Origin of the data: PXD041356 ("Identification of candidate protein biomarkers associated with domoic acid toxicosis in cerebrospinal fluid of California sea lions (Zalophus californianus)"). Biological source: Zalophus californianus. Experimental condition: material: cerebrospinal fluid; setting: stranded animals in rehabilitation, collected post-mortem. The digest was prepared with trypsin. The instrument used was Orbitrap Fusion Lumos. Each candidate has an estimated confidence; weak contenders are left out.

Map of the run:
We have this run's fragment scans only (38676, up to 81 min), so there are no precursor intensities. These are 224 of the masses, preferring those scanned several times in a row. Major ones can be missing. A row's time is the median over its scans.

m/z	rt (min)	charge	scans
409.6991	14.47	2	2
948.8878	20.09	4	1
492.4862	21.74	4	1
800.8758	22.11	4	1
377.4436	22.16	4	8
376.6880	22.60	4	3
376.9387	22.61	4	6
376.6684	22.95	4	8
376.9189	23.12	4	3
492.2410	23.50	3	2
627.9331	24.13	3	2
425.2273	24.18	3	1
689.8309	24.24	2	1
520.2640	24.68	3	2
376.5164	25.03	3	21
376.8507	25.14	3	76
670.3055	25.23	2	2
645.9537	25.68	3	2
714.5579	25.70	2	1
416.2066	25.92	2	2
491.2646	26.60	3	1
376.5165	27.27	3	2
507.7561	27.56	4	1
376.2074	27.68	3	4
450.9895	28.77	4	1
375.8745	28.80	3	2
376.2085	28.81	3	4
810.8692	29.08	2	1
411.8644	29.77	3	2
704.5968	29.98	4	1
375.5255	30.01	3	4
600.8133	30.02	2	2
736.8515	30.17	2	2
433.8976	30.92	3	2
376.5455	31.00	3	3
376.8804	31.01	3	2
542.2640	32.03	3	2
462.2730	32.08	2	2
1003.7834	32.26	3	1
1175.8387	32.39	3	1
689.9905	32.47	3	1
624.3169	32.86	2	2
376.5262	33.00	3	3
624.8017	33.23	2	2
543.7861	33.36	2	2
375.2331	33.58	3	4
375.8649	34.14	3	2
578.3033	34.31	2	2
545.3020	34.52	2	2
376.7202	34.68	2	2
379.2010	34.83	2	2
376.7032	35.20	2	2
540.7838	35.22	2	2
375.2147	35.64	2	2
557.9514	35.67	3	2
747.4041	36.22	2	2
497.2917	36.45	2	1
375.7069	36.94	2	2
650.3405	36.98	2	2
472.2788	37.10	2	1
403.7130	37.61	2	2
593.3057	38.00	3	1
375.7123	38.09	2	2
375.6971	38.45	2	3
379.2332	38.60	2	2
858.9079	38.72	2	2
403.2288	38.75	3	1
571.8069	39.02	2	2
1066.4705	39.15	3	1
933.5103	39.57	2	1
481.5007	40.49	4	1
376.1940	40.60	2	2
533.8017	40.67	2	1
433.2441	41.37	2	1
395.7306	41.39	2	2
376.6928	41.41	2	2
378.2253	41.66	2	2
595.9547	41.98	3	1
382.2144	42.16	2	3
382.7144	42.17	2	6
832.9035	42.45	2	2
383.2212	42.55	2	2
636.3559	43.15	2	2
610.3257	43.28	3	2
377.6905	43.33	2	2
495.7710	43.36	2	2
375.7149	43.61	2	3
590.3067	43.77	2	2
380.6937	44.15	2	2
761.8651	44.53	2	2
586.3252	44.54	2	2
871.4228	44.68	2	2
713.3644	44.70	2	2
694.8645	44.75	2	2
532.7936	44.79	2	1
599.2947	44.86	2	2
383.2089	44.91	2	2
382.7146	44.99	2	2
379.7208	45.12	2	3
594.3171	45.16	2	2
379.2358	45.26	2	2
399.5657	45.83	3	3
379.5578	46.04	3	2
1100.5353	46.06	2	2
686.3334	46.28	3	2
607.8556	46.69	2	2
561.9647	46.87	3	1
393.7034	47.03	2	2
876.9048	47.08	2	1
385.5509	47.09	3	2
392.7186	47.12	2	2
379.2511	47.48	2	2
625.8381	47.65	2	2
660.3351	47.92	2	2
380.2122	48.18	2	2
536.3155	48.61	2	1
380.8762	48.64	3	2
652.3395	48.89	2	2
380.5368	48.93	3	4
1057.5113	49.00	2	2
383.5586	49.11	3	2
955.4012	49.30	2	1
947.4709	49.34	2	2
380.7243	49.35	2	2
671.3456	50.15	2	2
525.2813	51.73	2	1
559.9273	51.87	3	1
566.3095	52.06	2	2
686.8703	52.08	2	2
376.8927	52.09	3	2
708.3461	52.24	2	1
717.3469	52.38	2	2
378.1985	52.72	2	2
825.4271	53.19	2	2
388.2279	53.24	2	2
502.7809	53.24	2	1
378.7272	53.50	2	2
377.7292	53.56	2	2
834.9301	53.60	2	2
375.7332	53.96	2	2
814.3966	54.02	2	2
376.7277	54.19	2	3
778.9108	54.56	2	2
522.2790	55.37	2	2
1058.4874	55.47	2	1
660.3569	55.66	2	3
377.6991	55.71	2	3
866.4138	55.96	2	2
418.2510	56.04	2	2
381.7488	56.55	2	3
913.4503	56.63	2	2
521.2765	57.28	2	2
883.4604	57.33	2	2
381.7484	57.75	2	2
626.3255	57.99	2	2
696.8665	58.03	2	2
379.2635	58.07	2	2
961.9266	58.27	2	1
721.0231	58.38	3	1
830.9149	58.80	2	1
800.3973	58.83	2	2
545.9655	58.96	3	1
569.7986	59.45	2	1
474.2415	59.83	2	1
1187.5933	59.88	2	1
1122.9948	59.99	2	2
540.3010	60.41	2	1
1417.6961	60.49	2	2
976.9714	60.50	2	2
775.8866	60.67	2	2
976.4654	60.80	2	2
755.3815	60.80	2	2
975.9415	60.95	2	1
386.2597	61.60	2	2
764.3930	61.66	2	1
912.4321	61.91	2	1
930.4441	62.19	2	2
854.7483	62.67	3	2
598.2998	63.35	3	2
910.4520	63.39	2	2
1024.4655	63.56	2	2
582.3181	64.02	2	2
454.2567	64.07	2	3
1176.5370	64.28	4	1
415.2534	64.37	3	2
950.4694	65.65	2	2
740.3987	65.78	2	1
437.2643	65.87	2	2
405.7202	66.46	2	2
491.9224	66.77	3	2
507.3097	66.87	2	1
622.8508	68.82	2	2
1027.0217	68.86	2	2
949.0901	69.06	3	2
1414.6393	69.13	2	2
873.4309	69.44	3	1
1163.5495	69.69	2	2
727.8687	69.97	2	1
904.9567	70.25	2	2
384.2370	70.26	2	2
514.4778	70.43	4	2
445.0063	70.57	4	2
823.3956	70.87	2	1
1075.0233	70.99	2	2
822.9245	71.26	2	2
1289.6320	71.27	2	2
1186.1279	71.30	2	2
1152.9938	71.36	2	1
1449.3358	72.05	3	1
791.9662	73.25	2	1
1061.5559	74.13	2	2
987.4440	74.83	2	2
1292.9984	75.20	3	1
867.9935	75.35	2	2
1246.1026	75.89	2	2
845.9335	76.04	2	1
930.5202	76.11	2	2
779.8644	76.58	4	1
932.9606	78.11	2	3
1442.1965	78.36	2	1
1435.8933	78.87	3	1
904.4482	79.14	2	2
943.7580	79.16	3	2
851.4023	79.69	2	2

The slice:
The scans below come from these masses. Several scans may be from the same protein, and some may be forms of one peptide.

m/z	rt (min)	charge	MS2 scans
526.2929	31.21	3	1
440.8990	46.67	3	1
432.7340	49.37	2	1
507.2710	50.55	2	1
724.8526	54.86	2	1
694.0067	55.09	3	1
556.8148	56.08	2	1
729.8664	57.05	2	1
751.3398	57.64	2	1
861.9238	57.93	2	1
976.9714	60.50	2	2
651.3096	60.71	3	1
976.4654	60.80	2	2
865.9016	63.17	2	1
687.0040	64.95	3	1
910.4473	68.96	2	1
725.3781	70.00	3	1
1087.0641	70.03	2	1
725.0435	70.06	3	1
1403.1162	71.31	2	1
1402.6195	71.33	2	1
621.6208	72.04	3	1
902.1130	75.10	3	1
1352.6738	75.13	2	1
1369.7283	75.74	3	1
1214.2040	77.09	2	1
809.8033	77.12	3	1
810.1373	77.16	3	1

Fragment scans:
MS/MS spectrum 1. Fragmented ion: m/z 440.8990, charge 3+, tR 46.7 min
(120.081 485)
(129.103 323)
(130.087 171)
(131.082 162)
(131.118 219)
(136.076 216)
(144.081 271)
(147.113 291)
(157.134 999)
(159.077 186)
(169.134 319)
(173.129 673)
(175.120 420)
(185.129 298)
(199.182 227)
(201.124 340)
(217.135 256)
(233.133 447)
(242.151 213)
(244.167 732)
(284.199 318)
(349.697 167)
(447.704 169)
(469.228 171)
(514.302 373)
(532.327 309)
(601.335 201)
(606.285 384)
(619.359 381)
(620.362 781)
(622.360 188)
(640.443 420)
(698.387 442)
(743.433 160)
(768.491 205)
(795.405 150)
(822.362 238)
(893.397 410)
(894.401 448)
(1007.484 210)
Peptide candidates: {"LSIIATDHMYR with an M+1 precursor": "99%"}
From: Collagen alpha-1(VI) chain (COL6A1, A0A6J2CEC0)
Ions assigned: 136.076 (imm Y); 173.129 (a(2)+); 175.120 (y(1)+); 201.124 (b(2)+); 469.228 (y(3)+); 606.285 (y(4)+); 822.362 (y(6)+); 893.397 (y(7)+); 894.401 (y(7)+ iso1)

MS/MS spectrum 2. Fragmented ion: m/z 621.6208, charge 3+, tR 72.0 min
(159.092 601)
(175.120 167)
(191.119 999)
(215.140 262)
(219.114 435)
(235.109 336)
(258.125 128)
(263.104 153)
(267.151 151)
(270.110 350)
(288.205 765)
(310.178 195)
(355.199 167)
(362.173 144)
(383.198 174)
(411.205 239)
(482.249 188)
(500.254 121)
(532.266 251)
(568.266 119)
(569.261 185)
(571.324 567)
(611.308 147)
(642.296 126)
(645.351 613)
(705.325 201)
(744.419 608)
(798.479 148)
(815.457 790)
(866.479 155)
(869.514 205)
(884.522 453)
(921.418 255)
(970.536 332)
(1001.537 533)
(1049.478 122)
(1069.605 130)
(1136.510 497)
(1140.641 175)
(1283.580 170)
Peptide candidates: {"AFVDFFSQCLHEEYK": "99%"}
From: Very-long-chain 3-oxoacyl-CoA reductase (HSD17B12, A0A6J2BUR9)
Ions assigned: 191.119 (a(2)+); 219.114 (b(2)+); 310.178 (y(2)+); 362.173 (internal FVD); 568.266 (y(4)+); 642.296 (y(10)++); 705.325 (y(5)+); 921.418 (y(7)+); 1049.478 (y(8)+); 1136.510 (y(9)+); 1283.580 (y(10)+)

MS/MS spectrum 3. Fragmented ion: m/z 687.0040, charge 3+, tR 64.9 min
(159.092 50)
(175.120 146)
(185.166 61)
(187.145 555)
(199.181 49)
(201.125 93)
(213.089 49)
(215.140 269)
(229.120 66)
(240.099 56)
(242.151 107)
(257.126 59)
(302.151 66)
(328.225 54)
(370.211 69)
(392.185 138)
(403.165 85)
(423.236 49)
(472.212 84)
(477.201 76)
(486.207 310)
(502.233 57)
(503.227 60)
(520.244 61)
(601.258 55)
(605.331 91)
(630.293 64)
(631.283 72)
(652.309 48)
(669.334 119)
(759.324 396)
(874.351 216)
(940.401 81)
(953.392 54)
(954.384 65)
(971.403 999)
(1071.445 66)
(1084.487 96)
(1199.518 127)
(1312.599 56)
Peptide candidates: {"TLLQQYLDIPDGTEC[Carbamidomethyl]HR": "99%"}
From: NADH dehydrogenase [ubiquinone] 1 alpha subcomplex subunit 11 (NDUFA11, A0A6J2C815)
Ions assigned: 175.120 (y(1)+); 187.145 (a(2)+); 201.125 (internal LD-CO); 213.089 (internal PD); 215.140 (b(2)+); 229.120 (internal LD); 242.151 (internal LQ); 257.126 (internal QQ); 328.225 (b(3)+); 370.211 (internal LQQ); 392.185 (internal YLD); 472.212 (y(3)+); 477.201 (y(8)-H2O++); 486.207 (y(8)++); 520.244 (internal QYLD); 601.258 (y(4)+); 759.324 (y(6)+); 874.351 (y(7)+); 953.392 (y(8)-H2O+); 954.384 (y(8)-NH3+); 971.403 (y(8)+); 1084.487 (y(9)+); 1199.518 (y(10)+); 1312.599 (y(11)+)

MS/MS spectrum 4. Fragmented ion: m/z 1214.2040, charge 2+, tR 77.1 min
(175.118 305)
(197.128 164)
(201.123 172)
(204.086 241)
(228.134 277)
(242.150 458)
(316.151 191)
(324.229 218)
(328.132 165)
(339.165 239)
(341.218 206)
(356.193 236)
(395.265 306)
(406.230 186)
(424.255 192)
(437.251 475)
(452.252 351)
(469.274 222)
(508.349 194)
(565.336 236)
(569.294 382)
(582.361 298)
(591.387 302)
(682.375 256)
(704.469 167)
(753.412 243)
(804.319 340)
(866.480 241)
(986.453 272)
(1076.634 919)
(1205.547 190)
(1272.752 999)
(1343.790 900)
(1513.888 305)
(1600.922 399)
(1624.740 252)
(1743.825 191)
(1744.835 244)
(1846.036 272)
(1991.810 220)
Peptide candidates: {"GAILNISSASGIAPVPLLAIYSATK": "99%"}
From: Very-long-chain 3-oxoacyl-CoA reductase (HSD17B12, A0A6J2BUR9)
Ions assigned: 197.128 (internal PV); 201.123 (internal IS); 228.134 (internal LN); 242.150 (b(3)+); 324.229 (internal PLL); 341.218 (internal ILN); 395.265 (internal PLLA); 406.230 (y(4)+); 452.252 (b(5)-NH3+); 469.274 (b(5)+); 508.349 (internal PLLAI); 565.336 (b(6)-NH3+); 569.294 (y(5)+); 582.361 (b(6)+); 591.387 (internal PVPLLA); 682.375 (y(6)+); 753.412 (y(7)+); 1076.634 (y(10)+); 1272.752 (y(12)+); 1343.790 (y(13)+); 1513.888 (y(15)+); 1600.922 (y(16)+); 1846.036 (y(19)+)

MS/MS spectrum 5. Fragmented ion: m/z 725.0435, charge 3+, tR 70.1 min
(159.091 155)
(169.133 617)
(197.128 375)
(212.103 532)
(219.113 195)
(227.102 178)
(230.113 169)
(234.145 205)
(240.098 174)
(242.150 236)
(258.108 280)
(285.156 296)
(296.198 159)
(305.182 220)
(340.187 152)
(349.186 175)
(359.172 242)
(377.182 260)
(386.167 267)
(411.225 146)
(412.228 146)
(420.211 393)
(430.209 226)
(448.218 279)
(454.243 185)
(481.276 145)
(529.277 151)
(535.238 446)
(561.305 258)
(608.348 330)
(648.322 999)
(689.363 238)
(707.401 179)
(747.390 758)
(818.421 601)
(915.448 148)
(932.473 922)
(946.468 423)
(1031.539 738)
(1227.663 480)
Peptide candidates: {"ASAFALQEQPVVNAVIDDASK": "99%"}
From: Dihydrolipoyllysine-residue succinyltransferase component of 2-oxoglutarate dehydrogenase complex, mitochondrial (DLST, A0A6J2B504)
Ions assigned: 169.133 (internal PV-CO); 197.128 (internal PV); 212.103 (b(3)-H2O+); 219.113 (internal AF); 230.113 (b(3)+); 234.145 (y(2)+); 240.098 (internal QE-H2O); 242.150 (internal LQ); 258.108 (internal QE); 285.156 (internal VNA); 296.198 (internal PVV); 305.182 (y(3)+); 349.186 (a(4)+); 359.172 (b(4)-H2O+); 377.182 (b(4)+); 386.167 (internal QEQ); 420.211 (y(4)+); 430.209 (b(5)-H2O+); 448.218 (b(5)+); 481.276 (internal PVVNA); 535.238 (y(5)+); 561.305 (b(6)+); 648.322 (y(6)+); 689.363 (b(7)+); 747.390 (y(7)+); 818.421 (y(8)+); 915.448 (y(9)-NH3+); 932.473 (y(9)+); 946.468 (b(9)+); 1031.539 (y(10)+); 1227.663 (y(12)+)

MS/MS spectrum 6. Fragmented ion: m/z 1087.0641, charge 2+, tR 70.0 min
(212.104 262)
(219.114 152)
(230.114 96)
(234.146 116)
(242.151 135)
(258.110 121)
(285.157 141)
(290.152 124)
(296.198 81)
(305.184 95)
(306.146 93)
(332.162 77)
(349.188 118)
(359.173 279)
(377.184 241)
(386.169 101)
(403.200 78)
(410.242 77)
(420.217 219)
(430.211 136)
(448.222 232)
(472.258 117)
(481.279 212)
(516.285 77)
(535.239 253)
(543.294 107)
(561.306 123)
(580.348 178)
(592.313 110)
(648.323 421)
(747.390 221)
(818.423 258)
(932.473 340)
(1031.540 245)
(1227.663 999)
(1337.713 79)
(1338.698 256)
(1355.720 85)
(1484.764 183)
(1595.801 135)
Same neutral mass as scan 5, at another charge and at about the same time. Shared peaks include scan 5's y(3)+, y(5)+, y(6)+, y(7)+, y(8)+, y(9)+, y(10)+ and y(12)+.
Peptide candidates: {"ASAFALQEQPVVNAVIDDASK": "99%"}
From: Dihydrolipoyllysine-residue succinyltransferase component of 2-oxoglutarate dehydrogenase complex, mitochondrial (DLST, A0A6J2B504)
Ions assigned: 212.104 (b(3)-H2O+); 219.114 (internal AF); 230.114 (b(3)+); 234.146 (y(2)+); 242.151 (internal LQ); 258.110 (internal QE); 285.157 (internal VNA); 290.152 (internal AFA); 296.198 (internal PVV); 305.184 (y(3)+); 306.146 (internal SAF); 349.188 (a(4)+); 359.173 (b(4)-H2O+); 377.184 (b(4)+); 386.169 (internal QEQ); 410.242 (internal PVVN); 430.211 (b(5)-H2O+); 448.222 (b(5)+); 481.279 (internal PVVNA); 535.239 (y(5)+); 543.294 (b(6)-H2O+); 561.306 (b(6)+); 580.348 (internal PVVNAV); 648.323 (y(6)+); 747.390 (y(7)+); 818.423 (y(8)+); 932.473 (y(9)+); 1031.540 (y(10)+); 1227.663 (y(12)+); 1337.713 (y(13)-H2O+); 1338.698 (y(13)-NH3+); 1484.764 (y(14)+); 1595.801 (y(15)-NH3+)

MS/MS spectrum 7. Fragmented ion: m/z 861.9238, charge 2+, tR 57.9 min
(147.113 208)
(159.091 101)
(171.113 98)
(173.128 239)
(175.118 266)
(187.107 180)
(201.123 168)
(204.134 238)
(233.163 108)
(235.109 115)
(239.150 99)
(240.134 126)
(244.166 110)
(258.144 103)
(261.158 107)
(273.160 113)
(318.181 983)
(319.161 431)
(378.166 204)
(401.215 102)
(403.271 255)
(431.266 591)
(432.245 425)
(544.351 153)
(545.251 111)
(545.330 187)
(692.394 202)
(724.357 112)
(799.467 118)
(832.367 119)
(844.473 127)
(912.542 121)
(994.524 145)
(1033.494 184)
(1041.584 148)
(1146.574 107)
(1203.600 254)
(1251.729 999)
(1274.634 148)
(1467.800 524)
Peptide candidates: {"DVYAAGIATHFVDSEK": "90%"}
From: 3-hydroxyisobutyryl-CoA hydrolase (HIBCH, A0A6J2CRU8)
Ions assigned: 147.113 (y(1)+); 187.107 (a(2)+); 258.144 (y(2)-H2O+); 378.166 (b(3)+); 724.357 (y(6)+); 1033.494 (y(9)+); 1203.600 (y(11)+); 1274.634 (y(12)+)

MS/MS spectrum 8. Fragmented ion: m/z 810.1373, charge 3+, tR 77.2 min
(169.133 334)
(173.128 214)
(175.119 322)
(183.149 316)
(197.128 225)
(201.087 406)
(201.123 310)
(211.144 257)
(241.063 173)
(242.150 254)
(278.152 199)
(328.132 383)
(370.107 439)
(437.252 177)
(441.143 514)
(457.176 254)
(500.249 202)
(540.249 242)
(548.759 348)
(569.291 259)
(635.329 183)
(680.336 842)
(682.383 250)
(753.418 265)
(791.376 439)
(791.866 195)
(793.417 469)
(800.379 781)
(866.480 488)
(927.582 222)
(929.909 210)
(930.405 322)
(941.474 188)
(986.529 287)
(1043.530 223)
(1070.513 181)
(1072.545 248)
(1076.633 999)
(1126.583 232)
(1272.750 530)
Peptide candidates: {"GAILNISSASGIAPVPLLAIYSATK with an M+1 precursor": "90%"}
From: Very-long-chain 3-oxoacyl-CoA reductase (HSD17B12, A0A6J2BUR9)
Ions assigned: 242.150 (b(3)+); 569.291 (y(5)+); 682.383 (y(6)+); 753.418 (y(7)+); 1076.633 (y(10)+); 1272.750 (y(12)+)

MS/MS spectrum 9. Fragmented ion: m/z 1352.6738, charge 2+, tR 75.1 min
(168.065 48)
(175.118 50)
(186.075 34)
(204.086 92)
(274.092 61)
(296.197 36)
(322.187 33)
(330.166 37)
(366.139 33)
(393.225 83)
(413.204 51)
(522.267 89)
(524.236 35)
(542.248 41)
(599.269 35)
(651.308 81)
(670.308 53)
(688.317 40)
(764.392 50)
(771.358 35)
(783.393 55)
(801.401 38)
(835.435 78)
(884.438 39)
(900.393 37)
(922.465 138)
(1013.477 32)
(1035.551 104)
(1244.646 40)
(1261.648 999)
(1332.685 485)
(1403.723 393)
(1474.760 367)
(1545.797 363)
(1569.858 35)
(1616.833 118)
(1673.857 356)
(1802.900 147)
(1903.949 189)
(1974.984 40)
Peptide candidates: {"LSLETEGATEGAAAAAPELSALEEAFR": "99%"}
From: Tubulin polymerization-promoting protein (LOC113929772, A0A6J2E3K9)
Ions assigned: 175.118 (y(1)+); 296.197 (b(3)-H2O+); 322.187 (y(2)+); 330.166 (internal SLE); 393.225 (y(3)+); 522.267 (y(4)+); 651.308 (y(5)+); 764.392 (y(6)+); 783.393 (b(8)-H2O+); 801.401 (b(8)+); 835.435 (y(7)+); 884.438 (b(9)-H2O+); 922.465 (y(8)+); 1013.477 (b(10)-H2O+); 1035.551 (y(9)+); 1261.648 (y(11)+); 1332.685 (y(12)+); 1403.723 (y(13)+); 1474.760 (y(14)+); 1545.797 (y(15)+); 1616.833 (y(16)+); 1673.857 (y(17)+); 1802.900 (y(18)+); 1903.949 (y(19)+); 1974.984 (y(20)+)

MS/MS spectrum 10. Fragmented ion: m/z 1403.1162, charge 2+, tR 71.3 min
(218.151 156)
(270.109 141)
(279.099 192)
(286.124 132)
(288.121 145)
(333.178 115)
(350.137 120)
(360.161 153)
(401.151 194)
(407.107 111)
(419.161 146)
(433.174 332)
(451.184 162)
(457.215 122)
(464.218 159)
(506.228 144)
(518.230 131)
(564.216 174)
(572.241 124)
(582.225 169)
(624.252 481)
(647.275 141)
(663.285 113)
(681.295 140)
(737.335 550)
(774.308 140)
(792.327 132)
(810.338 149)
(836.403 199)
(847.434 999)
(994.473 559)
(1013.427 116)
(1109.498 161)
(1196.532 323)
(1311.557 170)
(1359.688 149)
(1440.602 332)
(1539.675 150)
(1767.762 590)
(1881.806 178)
Peptide candidates: {"YDATMVEINPMVEDSDGTVLC[Carbamidomethyl]MDAK with an M+1 precursor": "99%"}
From: Succinate--CoA ligase [ADP-forming] subunit beta, mitochondrial (SUCLA2, A0A6J2CQI5)
Ions assigned: 218.151 (y(2)+); 270.109 (internal DAT-H2O); 279.099 (b(2)+); 288.121 (internal DAT); 333.178 (y(3)+); 350.137 (b(3)+); 360.161 (internal MVE); 407.107 (internal C[Carbamidomethyl]MD); 419.161 (internal DATM); 433.174 (b(4)-H2O+); 451.184 (b(4)+); 457.215 (internal PMVE); 464.218 (y(4)+); 564.216 (b(5)-H2O+); 572.241 (internal PMVED); 582.225 (b(5)+); 624.252 (y(5)+); 647.275 (y(12)-H2O++); 663.285 (b(6)-H2O+); 681.295 (b(6)+); 737.335 (y(6)+); 792.327 (b(7)-H2O+); 810.338 (b(7)+); 836.403 (y(7)+); 994.473 (y(9)+); 1109.498 (y(10)+); 1196.532 (y(11)+); 1311.557 (y(12)+); 1440.602 (y(13)+); 1539.675 (y(14)+); 1767.762 (y(16)+); 1881.806 (y(17)+)

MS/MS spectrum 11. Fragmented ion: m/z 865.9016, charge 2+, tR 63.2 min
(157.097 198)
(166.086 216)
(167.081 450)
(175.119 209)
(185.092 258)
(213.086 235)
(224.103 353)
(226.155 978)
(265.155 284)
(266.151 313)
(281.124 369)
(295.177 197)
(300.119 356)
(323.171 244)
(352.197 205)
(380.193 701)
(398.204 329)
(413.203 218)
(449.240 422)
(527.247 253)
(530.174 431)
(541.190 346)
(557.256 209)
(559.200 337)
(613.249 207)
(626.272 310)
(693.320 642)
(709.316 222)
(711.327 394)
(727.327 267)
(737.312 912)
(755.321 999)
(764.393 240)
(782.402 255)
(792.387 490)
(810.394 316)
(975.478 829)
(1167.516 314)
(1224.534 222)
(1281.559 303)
Peptide candidates: unknown

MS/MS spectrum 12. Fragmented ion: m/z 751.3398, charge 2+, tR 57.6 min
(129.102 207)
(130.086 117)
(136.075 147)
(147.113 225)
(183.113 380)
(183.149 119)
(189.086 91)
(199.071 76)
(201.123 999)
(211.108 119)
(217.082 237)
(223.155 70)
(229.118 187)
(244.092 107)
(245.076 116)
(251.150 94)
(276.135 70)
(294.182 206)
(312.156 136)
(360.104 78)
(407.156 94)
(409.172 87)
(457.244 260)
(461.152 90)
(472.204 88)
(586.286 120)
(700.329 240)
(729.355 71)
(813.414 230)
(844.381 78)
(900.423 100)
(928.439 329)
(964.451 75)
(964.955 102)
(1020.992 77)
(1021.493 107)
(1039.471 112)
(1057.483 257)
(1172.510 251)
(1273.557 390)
Peptide candidates: {"EVTDEDLNEYFK": "99%"}
From: 3-hydroxyisobutyryl-CoA hydrolase (HIBCH, A0A6J2CRU8)
Ions assigned: 129.102 (y(1)-H2O+); 130.086 (y(1)-NH3+); 136.075 (imm Y); 147.113 (y(1)+); 189.086 (internal TD-CO); 199.071 (internal TD-H2O); 201.123 (a(2)+); 211.108 (b(2)-H2O+); 217.082 (internal TD); 229.118 (b(2)+); 244.092 (internal NE); 245.076 (internal DE); 294.182 (y(2)+); 312.156 (b(3)-H2O+); 360.104 (internal DED); 407.156 (internal NEY); 457.244 (y(3)+); 461.152 (internal TDED); 472.204 (internal EDLN); 586.286 (y(4)+); 700.329 (y(5)+); 813.414 (y(6)+); 928.439 (y(7)+); 1039.471 (y(8)-H2O+); 1057.483 (y(8)+); 1172.510 (y(9)+); 1273.557 (y(10)+)

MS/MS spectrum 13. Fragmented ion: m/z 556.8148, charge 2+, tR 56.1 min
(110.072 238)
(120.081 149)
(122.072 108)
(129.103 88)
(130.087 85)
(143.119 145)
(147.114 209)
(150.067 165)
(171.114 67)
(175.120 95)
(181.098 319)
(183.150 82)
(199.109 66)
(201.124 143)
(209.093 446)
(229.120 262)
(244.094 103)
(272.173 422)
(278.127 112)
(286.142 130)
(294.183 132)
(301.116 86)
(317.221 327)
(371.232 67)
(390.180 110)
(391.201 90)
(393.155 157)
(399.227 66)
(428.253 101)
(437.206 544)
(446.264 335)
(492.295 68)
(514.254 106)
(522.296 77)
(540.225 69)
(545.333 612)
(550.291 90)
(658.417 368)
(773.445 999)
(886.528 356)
Peptide candidates: {"EPIDIVEGIK": "99%"}
From: Succinate--CoA ligase [ADP-forming] subunit beta, mitochondrial (SUCLA2, A0A6J2CQI5)
Ions assigned: 129.103 (y(1)-H2O+); 130.087 (y(1)-NH3+); 143.119 (internal GI-CO); 147.114 (y(1)+); 171.114 (internal GI); 199.109 (a(2)+); 201.124 (internal ID-CO); 209.093 (b(2)-H2O+); 229.120 (internal ID); 286.142 (internal VEG); 317.221 (y(3)+); 399.227 (internal IVEG); 428.253 (y(4)-H2O+); 437.206 (b(4)-H2O+); 446.264 (y(4)+); 492.295 (y(9)++); 545.333 (y(5)+); 550.291 (b(5)-H2O+); 658.417 (y(6)+); 773.445 (y(7)+); 886.528 (y(8)+)

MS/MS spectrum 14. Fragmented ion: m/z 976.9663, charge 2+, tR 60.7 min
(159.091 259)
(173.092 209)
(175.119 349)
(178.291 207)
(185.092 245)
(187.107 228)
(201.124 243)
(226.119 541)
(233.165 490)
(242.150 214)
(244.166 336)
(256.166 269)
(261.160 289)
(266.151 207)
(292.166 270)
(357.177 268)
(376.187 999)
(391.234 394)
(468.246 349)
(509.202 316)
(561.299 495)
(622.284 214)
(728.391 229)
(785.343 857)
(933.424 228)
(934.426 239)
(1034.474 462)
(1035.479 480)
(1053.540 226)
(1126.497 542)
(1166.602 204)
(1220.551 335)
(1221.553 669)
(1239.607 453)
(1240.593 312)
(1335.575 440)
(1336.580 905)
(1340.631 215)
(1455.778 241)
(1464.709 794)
Peptide candidates: {"IFDLQDWTQEDEREK with an M+1 precursor": "90%"}
From: Succinate--CoA ligase [ADP-forming] subunit beta, mitochondrial (SUCLA2, A0A6J2CQI5)
Ions assigned: 159.091 (imm W); 233.165 (a(2)+); 261.160 (b(2)+); 357.177 (internal DLQ); 376.187 (b(3)+); 561.299 (y(4)+); 933.424 (y(7)+); 934.426 (y(7)+ iso1); 1034.474 (y(8)+); 1035.479 (y(8)+ iso1); 1220.551 (y(9)+); 1221.553 (y(9)+ iso1); 1335.575 (y(10)+); 1336.580 (y(10)+ iso1)

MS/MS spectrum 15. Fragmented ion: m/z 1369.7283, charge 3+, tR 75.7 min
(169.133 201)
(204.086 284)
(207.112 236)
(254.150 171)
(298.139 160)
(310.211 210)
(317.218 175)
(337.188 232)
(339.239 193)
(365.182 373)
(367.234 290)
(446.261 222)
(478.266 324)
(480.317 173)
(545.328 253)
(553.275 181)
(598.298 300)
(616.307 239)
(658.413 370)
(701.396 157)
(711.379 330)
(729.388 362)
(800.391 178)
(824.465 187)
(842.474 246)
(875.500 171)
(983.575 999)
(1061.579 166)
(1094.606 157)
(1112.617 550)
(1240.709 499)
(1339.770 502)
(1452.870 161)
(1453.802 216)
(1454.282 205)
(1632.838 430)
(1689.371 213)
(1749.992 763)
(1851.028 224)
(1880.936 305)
Peptide candidates: {"SFQGPVLIGSSQGGVNIEDVAAETPEAIVKEPIDIVEGIK with an M+1 precursor": "90%"}
From: Succinate--CoA ligase [ADP-forming] subunit beta, mitochondrial (SUCLA2, A0A6J2CQI5)
Ions assigned: 207.112 (a(2)+); 254.150 (internal GPV); 298.139 (internal PEA); 310.211 (internal PVL); 317.218 (y(3)+); 367.234 (internal GPVL); 446.261 (y(4)+); 480.317 (internal PVLIG); 545.328 (y(5)+); 598.298 (b(6)-H2O+); 616.307 (b(6)+); 658.413 (y(6)+); 701.396 (a(7)+); 711.379 (b(7)-H2O+); 729.388 (b(7)+); 824.465 (b(8)-H2O+); 842.474 (b(8)+); 875.500 (y(16)++); 983.575 (y(9)+); 1061.579 (y(20)++); 1094.606 (y(10)-H2O+); 1112.617 (y(10)+); 1240.709 (y(11)+); 1339.770 (y(12)+); 1452.870 (y(13)+); 1632.838 (y(32)++); 1689.371 (y(33)++); 1749.992 (y(16)+); 1851.028 (y(17)+)

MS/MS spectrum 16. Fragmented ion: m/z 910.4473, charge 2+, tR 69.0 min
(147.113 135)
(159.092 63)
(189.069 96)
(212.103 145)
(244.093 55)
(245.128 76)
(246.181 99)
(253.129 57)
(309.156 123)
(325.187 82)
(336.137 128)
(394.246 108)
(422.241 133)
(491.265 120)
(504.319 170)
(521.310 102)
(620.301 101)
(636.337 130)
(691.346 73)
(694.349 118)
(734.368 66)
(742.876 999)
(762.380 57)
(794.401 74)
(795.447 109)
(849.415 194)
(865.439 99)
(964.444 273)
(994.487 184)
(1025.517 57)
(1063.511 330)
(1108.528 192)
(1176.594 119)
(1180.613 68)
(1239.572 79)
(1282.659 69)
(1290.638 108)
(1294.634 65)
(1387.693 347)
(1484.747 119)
Peptide candidates: {"MGFPPNIVDSAAENMVK": "90%"}
From: Succinate--CoA ligase [ADP-forming] subunit beta, mitochondrial (SUCLA2, A0A6J2CQI5)
Ions assigned: 147.113 (y(1)+); 189.069 (b(2)+); 212.103 (internal PN); 244.093 (internal EN); 245.128 (internal FP); 246.181 (y(2)+); 309.156 (internal PPN); 325.187 (internal PNI); 336.137 (b(3)+); 422.241 (internal PPNI); 491.265 (y(4)+); 521.310 (internal PPNIV); 620.301 (y(5)+); 636.337 (internal PPNIVD); 691.346 (y(6)+); 694.349 (y(13)++); 734.368 (y(14)-NH3++); 742.876 (y(14)++); 762.380 (y(7)+); 849.415 (y(8)+); 964.444 (y(9)+); 1063.511 (y(10)+); 1176.594 (y(11)+); 1290.638 (y(12)+); 1387.693 (y(13)+); 1484.747 (y(14)+)

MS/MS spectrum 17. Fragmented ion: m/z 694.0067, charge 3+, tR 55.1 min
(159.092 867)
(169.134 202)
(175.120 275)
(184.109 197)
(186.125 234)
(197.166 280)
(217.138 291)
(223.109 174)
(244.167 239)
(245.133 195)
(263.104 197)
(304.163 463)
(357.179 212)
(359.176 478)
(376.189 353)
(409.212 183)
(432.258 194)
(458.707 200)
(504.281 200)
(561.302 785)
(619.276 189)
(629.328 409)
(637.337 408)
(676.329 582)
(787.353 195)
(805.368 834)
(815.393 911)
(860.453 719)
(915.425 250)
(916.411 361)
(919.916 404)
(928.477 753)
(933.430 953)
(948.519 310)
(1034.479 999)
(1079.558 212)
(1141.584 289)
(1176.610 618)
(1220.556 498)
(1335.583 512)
Peptide candidates: {"KIFDLQDWTQEDEREK": "99%"}
From: Succinate--CoA ligase [ADP-forming] subunit beta, mitochondrial (SUCLA2, A0A6J2CQI5)
Ions assigned: 159.092 (imm W); 186.125 (b(3)-H2O++); 263.104 (internal FD); 357.179 (internal DLQ); 376.189 (internal IFD); 432.258 (y(3)+); 458.707 (y(7)-NH3++); 504.281 (b(4)+); 561.302 (y(4)+); 676.329 (y(5)+); 787.353 (y(6)-H2O+); 805.368 (y(6)+); 860.453 (b(7)+); 915.425 (y(7)-H2O+); 916.411 (y(7)-NH3+); 919.916 (y(14)++); 933.430 (y(7)+); 1034.479 (y(8)+); 1220.556 (y(9)+); 1335.583 (y(10)+)
Likely interfering peptide: IMNVIGEPIDER (2+), giving 175.120 (y(1)+); 245.133 (b(2)+); 304.163 (y(2)+); 359.176 (b(3)+); 629.328 (y(5)+); 815.393 (y(7)+); 928.477 (y(8)+); 1141.584 (y(10)+)

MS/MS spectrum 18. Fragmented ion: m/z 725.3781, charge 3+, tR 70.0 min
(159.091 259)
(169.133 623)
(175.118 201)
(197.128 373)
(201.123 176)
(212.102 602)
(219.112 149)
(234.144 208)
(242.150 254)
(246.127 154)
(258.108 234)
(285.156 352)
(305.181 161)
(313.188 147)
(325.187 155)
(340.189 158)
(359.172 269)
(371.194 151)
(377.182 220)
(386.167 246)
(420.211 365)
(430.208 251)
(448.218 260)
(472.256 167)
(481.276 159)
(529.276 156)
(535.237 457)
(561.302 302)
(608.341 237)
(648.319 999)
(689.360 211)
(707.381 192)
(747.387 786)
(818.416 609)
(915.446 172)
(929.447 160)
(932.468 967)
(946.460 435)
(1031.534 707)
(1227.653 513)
Peptide candidates: {"ASAFALQEQPVVNAVIDDASK with an M+1 precursor": "99%"}
From: Dihydrolipoyllysine-residue succinyltransferase component of 2-oxoglutarate dehydrogenase complex, mitochondrial (DLST, A0A6J2B504)
Ions assigned: 169.133 (internal PV-CO); 197.128 (internal PV); 212.102 (b(3)-H2O+); 219.112 (internal AF); 234.144 (y(2)+); 242.150 (internal LQ); 258.108 (internal QE); 285.156 (internal VNA); 305.181 (y(3)+); 313.188 (internal ALQ); 325.187 (internal QPV); 359.172 (b(4)-H2O+); 371.194 (internal LQE); 377.182 (b(4)+); 386.167 (internal QEQ); 420.211 (y(4)+); 430.208 (b(5)-H2O+); 448.218 (b(5)+); 481.276 (internal PVVNA); 535.237 (y(5)+); 561.302 (b(6)+); 648.319 (y(6)+); 689.360 (b(7)+); 747.387 (y(7)+); 915.446 (y(9)-NH3+); 932.468 (y(9)+); 946.460 (b(9)+); 1031.534 (y(10)+); 1227.653 (y(12)+)

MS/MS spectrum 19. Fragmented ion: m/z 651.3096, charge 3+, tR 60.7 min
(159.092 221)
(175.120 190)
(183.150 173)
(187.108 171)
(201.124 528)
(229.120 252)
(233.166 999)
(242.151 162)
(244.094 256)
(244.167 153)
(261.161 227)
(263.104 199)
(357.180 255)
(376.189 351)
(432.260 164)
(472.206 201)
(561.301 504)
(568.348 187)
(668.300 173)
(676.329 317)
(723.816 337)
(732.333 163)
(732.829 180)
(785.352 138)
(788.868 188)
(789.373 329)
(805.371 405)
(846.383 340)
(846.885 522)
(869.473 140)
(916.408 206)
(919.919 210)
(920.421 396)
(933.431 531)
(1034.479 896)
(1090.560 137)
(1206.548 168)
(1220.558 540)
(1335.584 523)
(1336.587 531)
Compared with scan 17, the neutral mass is about 128.09 Da lighter. Shared peaks include scan 17's y(4)+, y(5)+, y(6)+, y(7)+, y(8)+, y(9)+, y(10)+ and y(14)++. Shifted by that mass: that scan's b(4)+ to 376.189 (b(3)+ here).
Peptide candidates: {"IFDLQDWTQEDEREK": "99%"}
From: Succinate--CoA ligase [ADP-forming] subunit beta, mitochondrial (SUCLA2, A0A6J2CQI5)
Ions assigned: 159.092 (imm W); 201.124 (internal DL-CO); 229.120 (internal DL); 233.166 (a(2)+); 242.151 (internal LQ); 244.094 (internal QD); 261.161 (b(2)+); 263.104 (internal FD); 357.180 (internal DLQ); 376.189 (b(3)+); 432.260 (y(3)+); 472.206 (internal DLQD); 561.301 (y(4)+); 668.300 (y(10)++); 676.329 (y(5)+); 723.816 (y(11)-NH3++); 732.333 (y(11)++); 732.829 (y(11)++ iso1); 788.868 (y(12)++); 789.373 (y(12)++ iso1); 805.371 (y(6)+); 846.383 (y(13)++); 846.885 (y(13)++ iso1); 916.408 (y(7)-NH3+); 919.919 (y(14)++); 920.421 (y(14)++ iso1); 933.431 (y(7)+); 1034.479 (y(8)+); 1220.558 (y(9)+); 1335.584 (y(10)+); 1336.587 (y(10)+ iso1)

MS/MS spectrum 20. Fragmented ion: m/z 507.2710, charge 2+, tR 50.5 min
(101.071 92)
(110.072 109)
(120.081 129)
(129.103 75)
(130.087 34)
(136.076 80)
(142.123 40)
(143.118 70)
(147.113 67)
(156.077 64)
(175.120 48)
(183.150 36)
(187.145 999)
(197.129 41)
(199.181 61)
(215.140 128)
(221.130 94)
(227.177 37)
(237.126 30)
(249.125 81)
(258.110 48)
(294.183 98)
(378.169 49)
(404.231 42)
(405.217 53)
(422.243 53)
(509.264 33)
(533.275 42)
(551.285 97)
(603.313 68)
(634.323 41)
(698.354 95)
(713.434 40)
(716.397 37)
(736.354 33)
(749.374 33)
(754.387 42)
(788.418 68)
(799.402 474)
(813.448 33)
Peptide candidates: {"TITFEQFK": "99%"}
From: Tubulin polymerization-promoting protein (LOC113929772, A0A6J2E3K9)
Ions assigned: 101.071 (imm Q); 120.081 (imm F); 129.103 (y(1)-H2O+); 130.087 (y(1)-NH3+); 147.113 (y(1)+); 187.145 (a(2)+); 197.129 (b(2)-H2O+); 215.140 (b(2)+); 221.130 (internal TF-CO); 249.125 (internal TF); 258.110 (internal EQ); 294.183 (y(2)+); 378.169 (internal TFE); 404.231 (y(3)-H2O+); 405.217 (y(3)-NH3+); 422.243 (y(3)+); 533.275 (y(4)-H2O+); 551.285 (y(4)+); 698.354 (y(5)+); 799.402 (y(6)+)

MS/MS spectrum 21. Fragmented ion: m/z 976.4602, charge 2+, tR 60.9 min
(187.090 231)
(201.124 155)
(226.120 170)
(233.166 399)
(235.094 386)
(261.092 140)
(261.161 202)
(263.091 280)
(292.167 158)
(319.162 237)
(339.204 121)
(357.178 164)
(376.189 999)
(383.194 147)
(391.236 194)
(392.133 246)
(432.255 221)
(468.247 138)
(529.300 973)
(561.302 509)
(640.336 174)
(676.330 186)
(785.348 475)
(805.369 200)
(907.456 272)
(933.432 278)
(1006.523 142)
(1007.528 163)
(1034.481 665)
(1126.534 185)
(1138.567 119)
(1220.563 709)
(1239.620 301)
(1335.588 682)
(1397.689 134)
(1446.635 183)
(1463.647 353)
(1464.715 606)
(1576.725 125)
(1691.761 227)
The same neutral mass as scan 19, in a different charge state and at about the same time. Shared peaks include scan 19's y(3)+, y(4)+, y(5)+, y(6)+, y(7)+, y(8)+, y(9)+ and y(10)+.
Peptide candidates: {"IFDLQDWTQEDEREK": "99%"}
From: Succinate--CoA ligase [ADP-forming] subunit beta, mitochondrial (SUCLA2, A0A6J2CQI5)
Ions assigned: 233.166 (a(2)+); 261.161 (b(2)+); 357.178 (internal DLQ); 376.189 (b(3)+); 432.255 (y(3)+); 561.302 (y(4)+); 676.330 (y(5)+); 805.369 (y(6)+); 933.432 (y(7)+); 1034.481 (y(8)+); 1220.563 (y(9)+); 1335.588 (y(10)+); 1463.647 (y(11)+); 1576.725 (y(12)+); 1691.761 (y(13)+)
Likely interfering peptide: MMEYGTTMVSYQPLGDK (2+), giving 263.091 (b(2)+); 319.162 (y(3)+); 392.133 (b(3)+); 529.300 (y(5)+); 907.456 (y(8)+); 1006.523 (y(9)+)

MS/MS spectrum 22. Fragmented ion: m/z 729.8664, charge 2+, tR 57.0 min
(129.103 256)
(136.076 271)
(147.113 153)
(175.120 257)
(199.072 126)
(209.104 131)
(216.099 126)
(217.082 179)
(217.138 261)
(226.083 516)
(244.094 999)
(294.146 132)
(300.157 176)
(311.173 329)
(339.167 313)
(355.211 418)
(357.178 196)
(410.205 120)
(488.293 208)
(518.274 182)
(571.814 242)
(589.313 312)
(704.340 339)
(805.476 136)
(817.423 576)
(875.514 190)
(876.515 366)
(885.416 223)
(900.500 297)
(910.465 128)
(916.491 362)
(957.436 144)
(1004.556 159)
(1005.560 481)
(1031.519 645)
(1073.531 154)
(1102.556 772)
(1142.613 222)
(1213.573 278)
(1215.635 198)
Peptide candidates: {"ENIADVLDAYHAK": "99%"}
From: 3-hydroxyisobutyryl-CoA hydrolase (HIBCH, A0A6J2CRU8)
Ions assigned: 129.103 (y(1)-H2O+); 136.076 (imm Y); 147.113 (y(1)+); 209.104 (internal HA); 216.099 (a(2)+); 226.083 (b(2)-H2O+); 244.094 (b(2)+); 300.157 (internal IAD); 339.167 (b(3)-H2O+); 355.211 (y(3)+); 357.178 (b(3)+); 410.205 (b(4)-H2O+); 518.274 (y(4)+); 589.313 (y(5)+); 704.340 (y(6)+); 817.423 (y(7)+); 916.491 (y(8)+); 1031.519 (y(9)+); 1102.556 (y(10)+); 1215.635 (y(11)+)

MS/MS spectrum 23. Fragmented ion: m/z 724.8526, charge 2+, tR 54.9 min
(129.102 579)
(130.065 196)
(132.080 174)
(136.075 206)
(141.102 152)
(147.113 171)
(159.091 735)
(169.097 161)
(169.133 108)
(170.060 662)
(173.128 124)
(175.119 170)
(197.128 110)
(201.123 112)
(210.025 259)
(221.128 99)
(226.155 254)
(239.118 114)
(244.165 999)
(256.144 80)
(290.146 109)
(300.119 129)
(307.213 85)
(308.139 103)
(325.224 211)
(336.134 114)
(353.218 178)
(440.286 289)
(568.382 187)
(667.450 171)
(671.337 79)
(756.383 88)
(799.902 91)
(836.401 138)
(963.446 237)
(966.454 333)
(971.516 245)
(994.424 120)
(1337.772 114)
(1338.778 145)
Peptide candidates: unassigned

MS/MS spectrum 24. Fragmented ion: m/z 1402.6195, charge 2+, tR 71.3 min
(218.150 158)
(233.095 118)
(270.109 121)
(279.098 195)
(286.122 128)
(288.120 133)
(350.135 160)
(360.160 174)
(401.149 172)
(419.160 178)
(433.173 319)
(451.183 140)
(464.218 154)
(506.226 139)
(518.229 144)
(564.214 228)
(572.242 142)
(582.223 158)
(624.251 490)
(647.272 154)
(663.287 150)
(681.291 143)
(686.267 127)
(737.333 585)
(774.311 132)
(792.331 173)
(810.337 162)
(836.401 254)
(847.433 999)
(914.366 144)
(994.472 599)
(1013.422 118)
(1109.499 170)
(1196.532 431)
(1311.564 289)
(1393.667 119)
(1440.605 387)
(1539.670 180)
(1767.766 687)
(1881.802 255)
Peptide candidates: {"YDATMVEINPMVEDSDGTVLC[Carbamidomethyl]MDAK": "99%"}
From: Succinate--CoA ligase [ADP-forming] subunit beta, mitochondrial (SUCLA2, A0A6J2CQI5)
Ions assigned: 218.150 (y(2)+); 233.095 (internal TM); 270.109 (internal DAT-H2O); 279.098 (b(2)+); 288.120 (internal DAT); 350.135 (b(3)+); 360.160 (internal MVE); 419.160 (internal DATM); 433.173 (b(4)-H2O+); 451.183 (b(4)+); 464.218 (y(4)+); 564.214 (b(5)-H2O+); 572.242 (internal PMVED); 582.223 (b(5)+); 624.251 (y(5)+); 647.272 (y(12)-H2O++); 663.287 (b(6)-H2O+); 681.291 (b(6)+); 737.333 (y(6)+); 792.331 (b(7)-H2O+); 810.337 (b(7)+); 836.401 (y(7)+); 994.472 (y(9)+); 1109.499 (y(10)+); 1196.532 (y(11)+); 1311.564 (y(12)+); 1440.605 (y(13)+); 1539.670 (y(14)+); 1767.766 (y(16)+); 1881.802 (y(17)+)

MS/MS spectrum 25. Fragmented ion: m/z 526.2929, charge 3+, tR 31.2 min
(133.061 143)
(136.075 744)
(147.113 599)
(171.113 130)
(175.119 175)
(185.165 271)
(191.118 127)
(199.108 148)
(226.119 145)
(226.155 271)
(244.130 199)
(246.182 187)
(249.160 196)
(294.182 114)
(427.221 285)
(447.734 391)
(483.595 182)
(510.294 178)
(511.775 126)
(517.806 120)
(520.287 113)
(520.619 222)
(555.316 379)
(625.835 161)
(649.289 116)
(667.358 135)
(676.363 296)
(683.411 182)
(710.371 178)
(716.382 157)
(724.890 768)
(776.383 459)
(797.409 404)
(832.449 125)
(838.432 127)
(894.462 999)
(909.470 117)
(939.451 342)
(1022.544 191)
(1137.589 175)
Peptide candidates: {"KPTLDKPSAETYVK": "99%"}
From: Very-long-chain 3-oxoacyl-CoA reductase (HSD17B12, A0A6J2BUR9)
Ions assigned: 136.075 (imm Y); 147.113 (y(1)+); 171.113 (internal PT-CO); 199.108 (internal PT); 226.155 (b(2)+); 244.130 (internal DK); 246.182 (y(2)+); 427.221 (internal PTLD); 447.734 (y(8)++); 483.595 (y(13)+++); 510.294 (y(4)+); 511.775 (y(9)++); 520.287 (precursor-H2O+++); 520.619 (precursor-NH3+++); 555.316 (b(5)+); 625.835 (y(11)++); 649.289 (internal PSAETY); 667.358 (y(12)-H2O++); 676.363 (y(12)++); 683.411 (b(6)+); 710.371 (y(6)+); 716.382 (y(13)-NH3++); 724.890 (y(13)++); 797.409 (y(7)+); 894.462 (y(8)+); 1022.544 (y(9)+); 1137.589 (y(10)+)

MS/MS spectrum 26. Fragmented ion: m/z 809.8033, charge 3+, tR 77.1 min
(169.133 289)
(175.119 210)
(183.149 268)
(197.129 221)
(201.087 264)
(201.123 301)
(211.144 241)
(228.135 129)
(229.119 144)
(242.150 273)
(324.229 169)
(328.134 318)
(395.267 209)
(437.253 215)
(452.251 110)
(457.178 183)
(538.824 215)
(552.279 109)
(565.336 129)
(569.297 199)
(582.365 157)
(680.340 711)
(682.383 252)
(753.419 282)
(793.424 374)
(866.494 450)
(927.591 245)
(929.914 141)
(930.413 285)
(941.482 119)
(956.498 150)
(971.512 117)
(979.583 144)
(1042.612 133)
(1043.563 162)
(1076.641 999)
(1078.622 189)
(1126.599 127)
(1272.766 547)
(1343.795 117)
Same neutral mass as scan 4, at another charge and at about the same time. Recurring here: that scan's b(3)+, b(6)+, y(5)+, y(6)+, y(7)+, y(10)+, y(12)+ and y(13)+.
Peptide candidates: {"GAILNISSASGIAPVPLLAIYSATK": "90%"}
From: Very-long-chain 3-oxoacyl-CoA reductase (HSD17B12, A0A6J2BUR9)
Ions assigned: 169.133 (internal PV-CO); 183.149 (internal PL-CO); 197.129 (internal PV); 201.123 (internal IS); 211.144 (internal PL); 228.135 (internal LN); 242.150 (b(3)+); 324.229 (internal PLL); 395.267 (internal PLLA); 452.251 (b(5)-NH3+); 538.824 (y(10)++); 552.279 (y(5)-NH3+); 565.336 (b(6)-NH3+); 569.297 (y(5)+); 582.365 (b(6)+); 682.383 (y(6)+); 753.419 (y(7)+); 866.494 (y(8)+); 971.512 (b(11)+); 979.583 (y(9)+); 1076.641 (y(10)+); 1272.766 (y(12)+); 1343.795 (y(13)+)

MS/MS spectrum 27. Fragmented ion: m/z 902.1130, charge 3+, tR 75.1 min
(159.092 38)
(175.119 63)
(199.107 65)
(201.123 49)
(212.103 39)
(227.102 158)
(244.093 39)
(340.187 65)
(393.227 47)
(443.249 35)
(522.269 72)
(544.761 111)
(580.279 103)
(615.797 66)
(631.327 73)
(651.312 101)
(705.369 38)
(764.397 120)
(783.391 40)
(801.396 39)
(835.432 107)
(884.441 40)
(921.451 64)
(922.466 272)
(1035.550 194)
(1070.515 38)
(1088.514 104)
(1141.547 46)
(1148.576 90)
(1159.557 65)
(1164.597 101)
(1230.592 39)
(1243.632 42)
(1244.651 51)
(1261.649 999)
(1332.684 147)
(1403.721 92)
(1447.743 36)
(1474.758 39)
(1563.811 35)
The same neutral mass as scan 9, at another charge and at about the same time. Recurring here: scan 9's y(6)+, y(7)+, y(8)+, y(9)+, y(11)+, y(12)+, y(13)+ and y(14)+.
Peptide candidates: {"LSLETEGATEGAAAAAPELSALEEAFR": "90%"}
From: Tubulin polymerization-promoting protein (LOC113929772, A0A6J2E3K9)
Ions assigned: 175.119 (y(1)+); 199.107 (internal PE-CO); 201.123 (b(2)+); 227.102 (internal PE); 340.187 (internal PEL); 393.227 (y(3)+); 443.249 (b(4)+); 522.269 (y(4)+); 631.327 (y(11)++); 651.312 (y(5)+); 764.397 (y(6)+); 783.391 (b(8)-H2O+); 801.396 (b(8)+); 835.432 (y(7)+); 884.441 (b(9)-H2O+); 922.466 (y(8)+); 1035.550 (y(9)+); 1088.514 (b(11)+); 1141.547 (b(12)-H2O+); 1159.557 (b(12)+); 1164.597 (y(10)+); 1230.592 (b(13)+); 1243.632 (y(11)-H2O+); 1261.649 (y(11)+); 1332.684 (y(12)+); 1403.721 (y(13)+); 1474.758 (y(14)+)

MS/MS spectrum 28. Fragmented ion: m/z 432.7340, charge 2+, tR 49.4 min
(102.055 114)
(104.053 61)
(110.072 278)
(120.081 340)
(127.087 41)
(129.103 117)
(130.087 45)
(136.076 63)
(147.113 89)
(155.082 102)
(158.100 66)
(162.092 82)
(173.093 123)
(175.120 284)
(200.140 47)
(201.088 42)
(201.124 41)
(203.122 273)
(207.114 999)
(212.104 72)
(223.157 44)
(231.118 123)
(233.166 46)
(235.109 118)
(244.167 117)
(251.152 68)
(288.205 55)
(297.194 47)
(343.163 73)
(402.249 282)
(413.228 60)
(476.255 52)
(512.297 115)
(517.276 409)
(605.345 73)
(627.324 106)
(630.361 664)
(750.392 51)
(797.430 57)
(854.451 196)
Peptide candidates: {"SFIDNLR": "99%"}
From: Collagen alpha-1(VI) chain (COL6A1, A0A6J2CEC0)
Ions assigned: 120.081 (imm F); 175.120 (y(1)+); 207.114 (a(2)+); 235.109 (b(2)+); 288.205 (y(2)+); 343.163 (internal IDN); 402.249 (y(3)+); 517.276 (y(4)+); 630.361 (y(5)+)

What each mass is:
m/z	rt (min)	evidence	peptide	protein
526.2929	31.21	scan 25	KPTLDKPSAETYVK	HSD17B12
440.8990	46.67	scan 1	LSIIATDHMYR with an M+1 precursor	COL6A1
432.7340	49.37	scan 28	SFIDNLR	COL6A1
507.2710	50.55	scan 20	TITFEQFK	Tubulin polymerization-promoting protein (A0A6J2E3K9)
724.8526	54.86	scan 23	not assigned	-
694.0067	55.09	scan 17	KIFDLQDWTQEDEREK	SUCLA2
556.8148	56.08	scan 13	EPIDIVEGIK	SUCLA2
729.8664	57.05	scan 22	ENIADVLDAYHAK	HIBCH
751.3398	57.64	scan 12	EVTDEDLNEYFK	HIBCH
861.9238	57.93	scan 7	DVYAAGIATHFVDSEK	HIBCH
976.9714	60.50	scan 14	IFDLQDWTQEDEREK with an M+1 precursor	SUCLA2
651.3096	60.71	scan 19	IFDLQDWTQEDEREK	SUCLA2
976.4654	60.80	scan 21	IFDLQDWTQEDEREK	SUCLA2
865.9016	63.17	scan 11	not assigned	-
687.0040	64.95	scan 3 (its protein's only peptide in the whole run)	TLLQQYLDIPDGTEC[Carbamidomethyl]HR	NDUFA11 (rests on one peptide)
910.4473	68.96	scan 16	MGFPPNIVDSAAENMVK	SUCLA2
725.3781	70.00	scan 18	ASAFALQEQPVVNAVIDDASK with an M+1 precursor	DLST
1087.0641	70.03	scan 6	ASAFALQEQPVVNAVIDDASK	DLST
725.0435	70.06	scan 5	ASAFALQEQPVVNAVIDDASK	DLST
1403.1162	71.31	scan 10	YDATMVEINPMVEDSDGTVLC[Carbamidomethyl]MDAK with an M+1 precursor	SUCLA2
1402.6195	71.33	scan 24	YDATMVEINPMVEDSDGTVLC[Carbamidomethyl]MDAK	SUCLA2
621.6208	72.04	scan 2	AFVDFFSQCLHEEYK	HSD17B12
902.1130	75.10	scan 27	LSLETEGATEGAAAAAPELSALEEAFR	Tubulin polymerization-promoting protein (A0A6J2E3K9)
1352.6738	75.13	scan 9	LSLETEGATEGAAAAAPELSALEEAFR	Tubulin polymerization-promoting protein (A0A6J2E3K9)
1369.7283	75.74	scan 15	SFQGPVLIGSSQGGVNIEDVAAETPEAIVKEPIDIVEGIK with an M+1 precursor	SUCLA2
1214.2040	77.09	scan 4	GAILNISSASGIAPVPLLAIYSATK	HSD17B12
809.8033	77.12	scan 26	GAILNISSASGIAPVPLLAIYSATK	HSD17B12
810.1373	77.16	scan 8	GAILNISSASGIAPVPLLAIYSATK with an M+1 precursor	HSD17B12

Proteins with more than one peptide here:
- Scans 1 and 28: 2 peptides of Collagen alpha-1(VI) chain (COL6A1, A0A6J2CEC0). These scans cover residues 68-74 and 200-210 of its 1027 residues.
- Scans 2, 4, 8, 25 and 26: 3 peptides of Very-long-chain 3-oxoacyl-CoA reductase (HSD17B12, A0A6J2BUR9). These scans cover residues 182-221 and 244-257 of its 312 residues.
- Scans 7, 12 and 22: 3 peptides of 3-hydroxyisobutyryl-CoA hydrolase (HIBCH, A0A6J2CRU8). These scans cover residues 205-220, 237-249 and 365-376 of its 385 residues.
- Scans 9, 20 and 27: 2 peptides of Tubulin polymerization-promoting protein (LOC113929772, A0A6J2E3K9). These scans cover residues 32-58 and 112-119 of its 221 residues.
- Scans 10, 13, 14, 15, 16, 17, 19, 21 and 24: 6 peptides of Succinate--CoA ligase [ADP-forming] subunit beta, mitochondrial (SUCLA2, A0A6J2CQI5). These scans cover residues 176-215, 226-242, 250-274 and 287-302 of its 463 residues.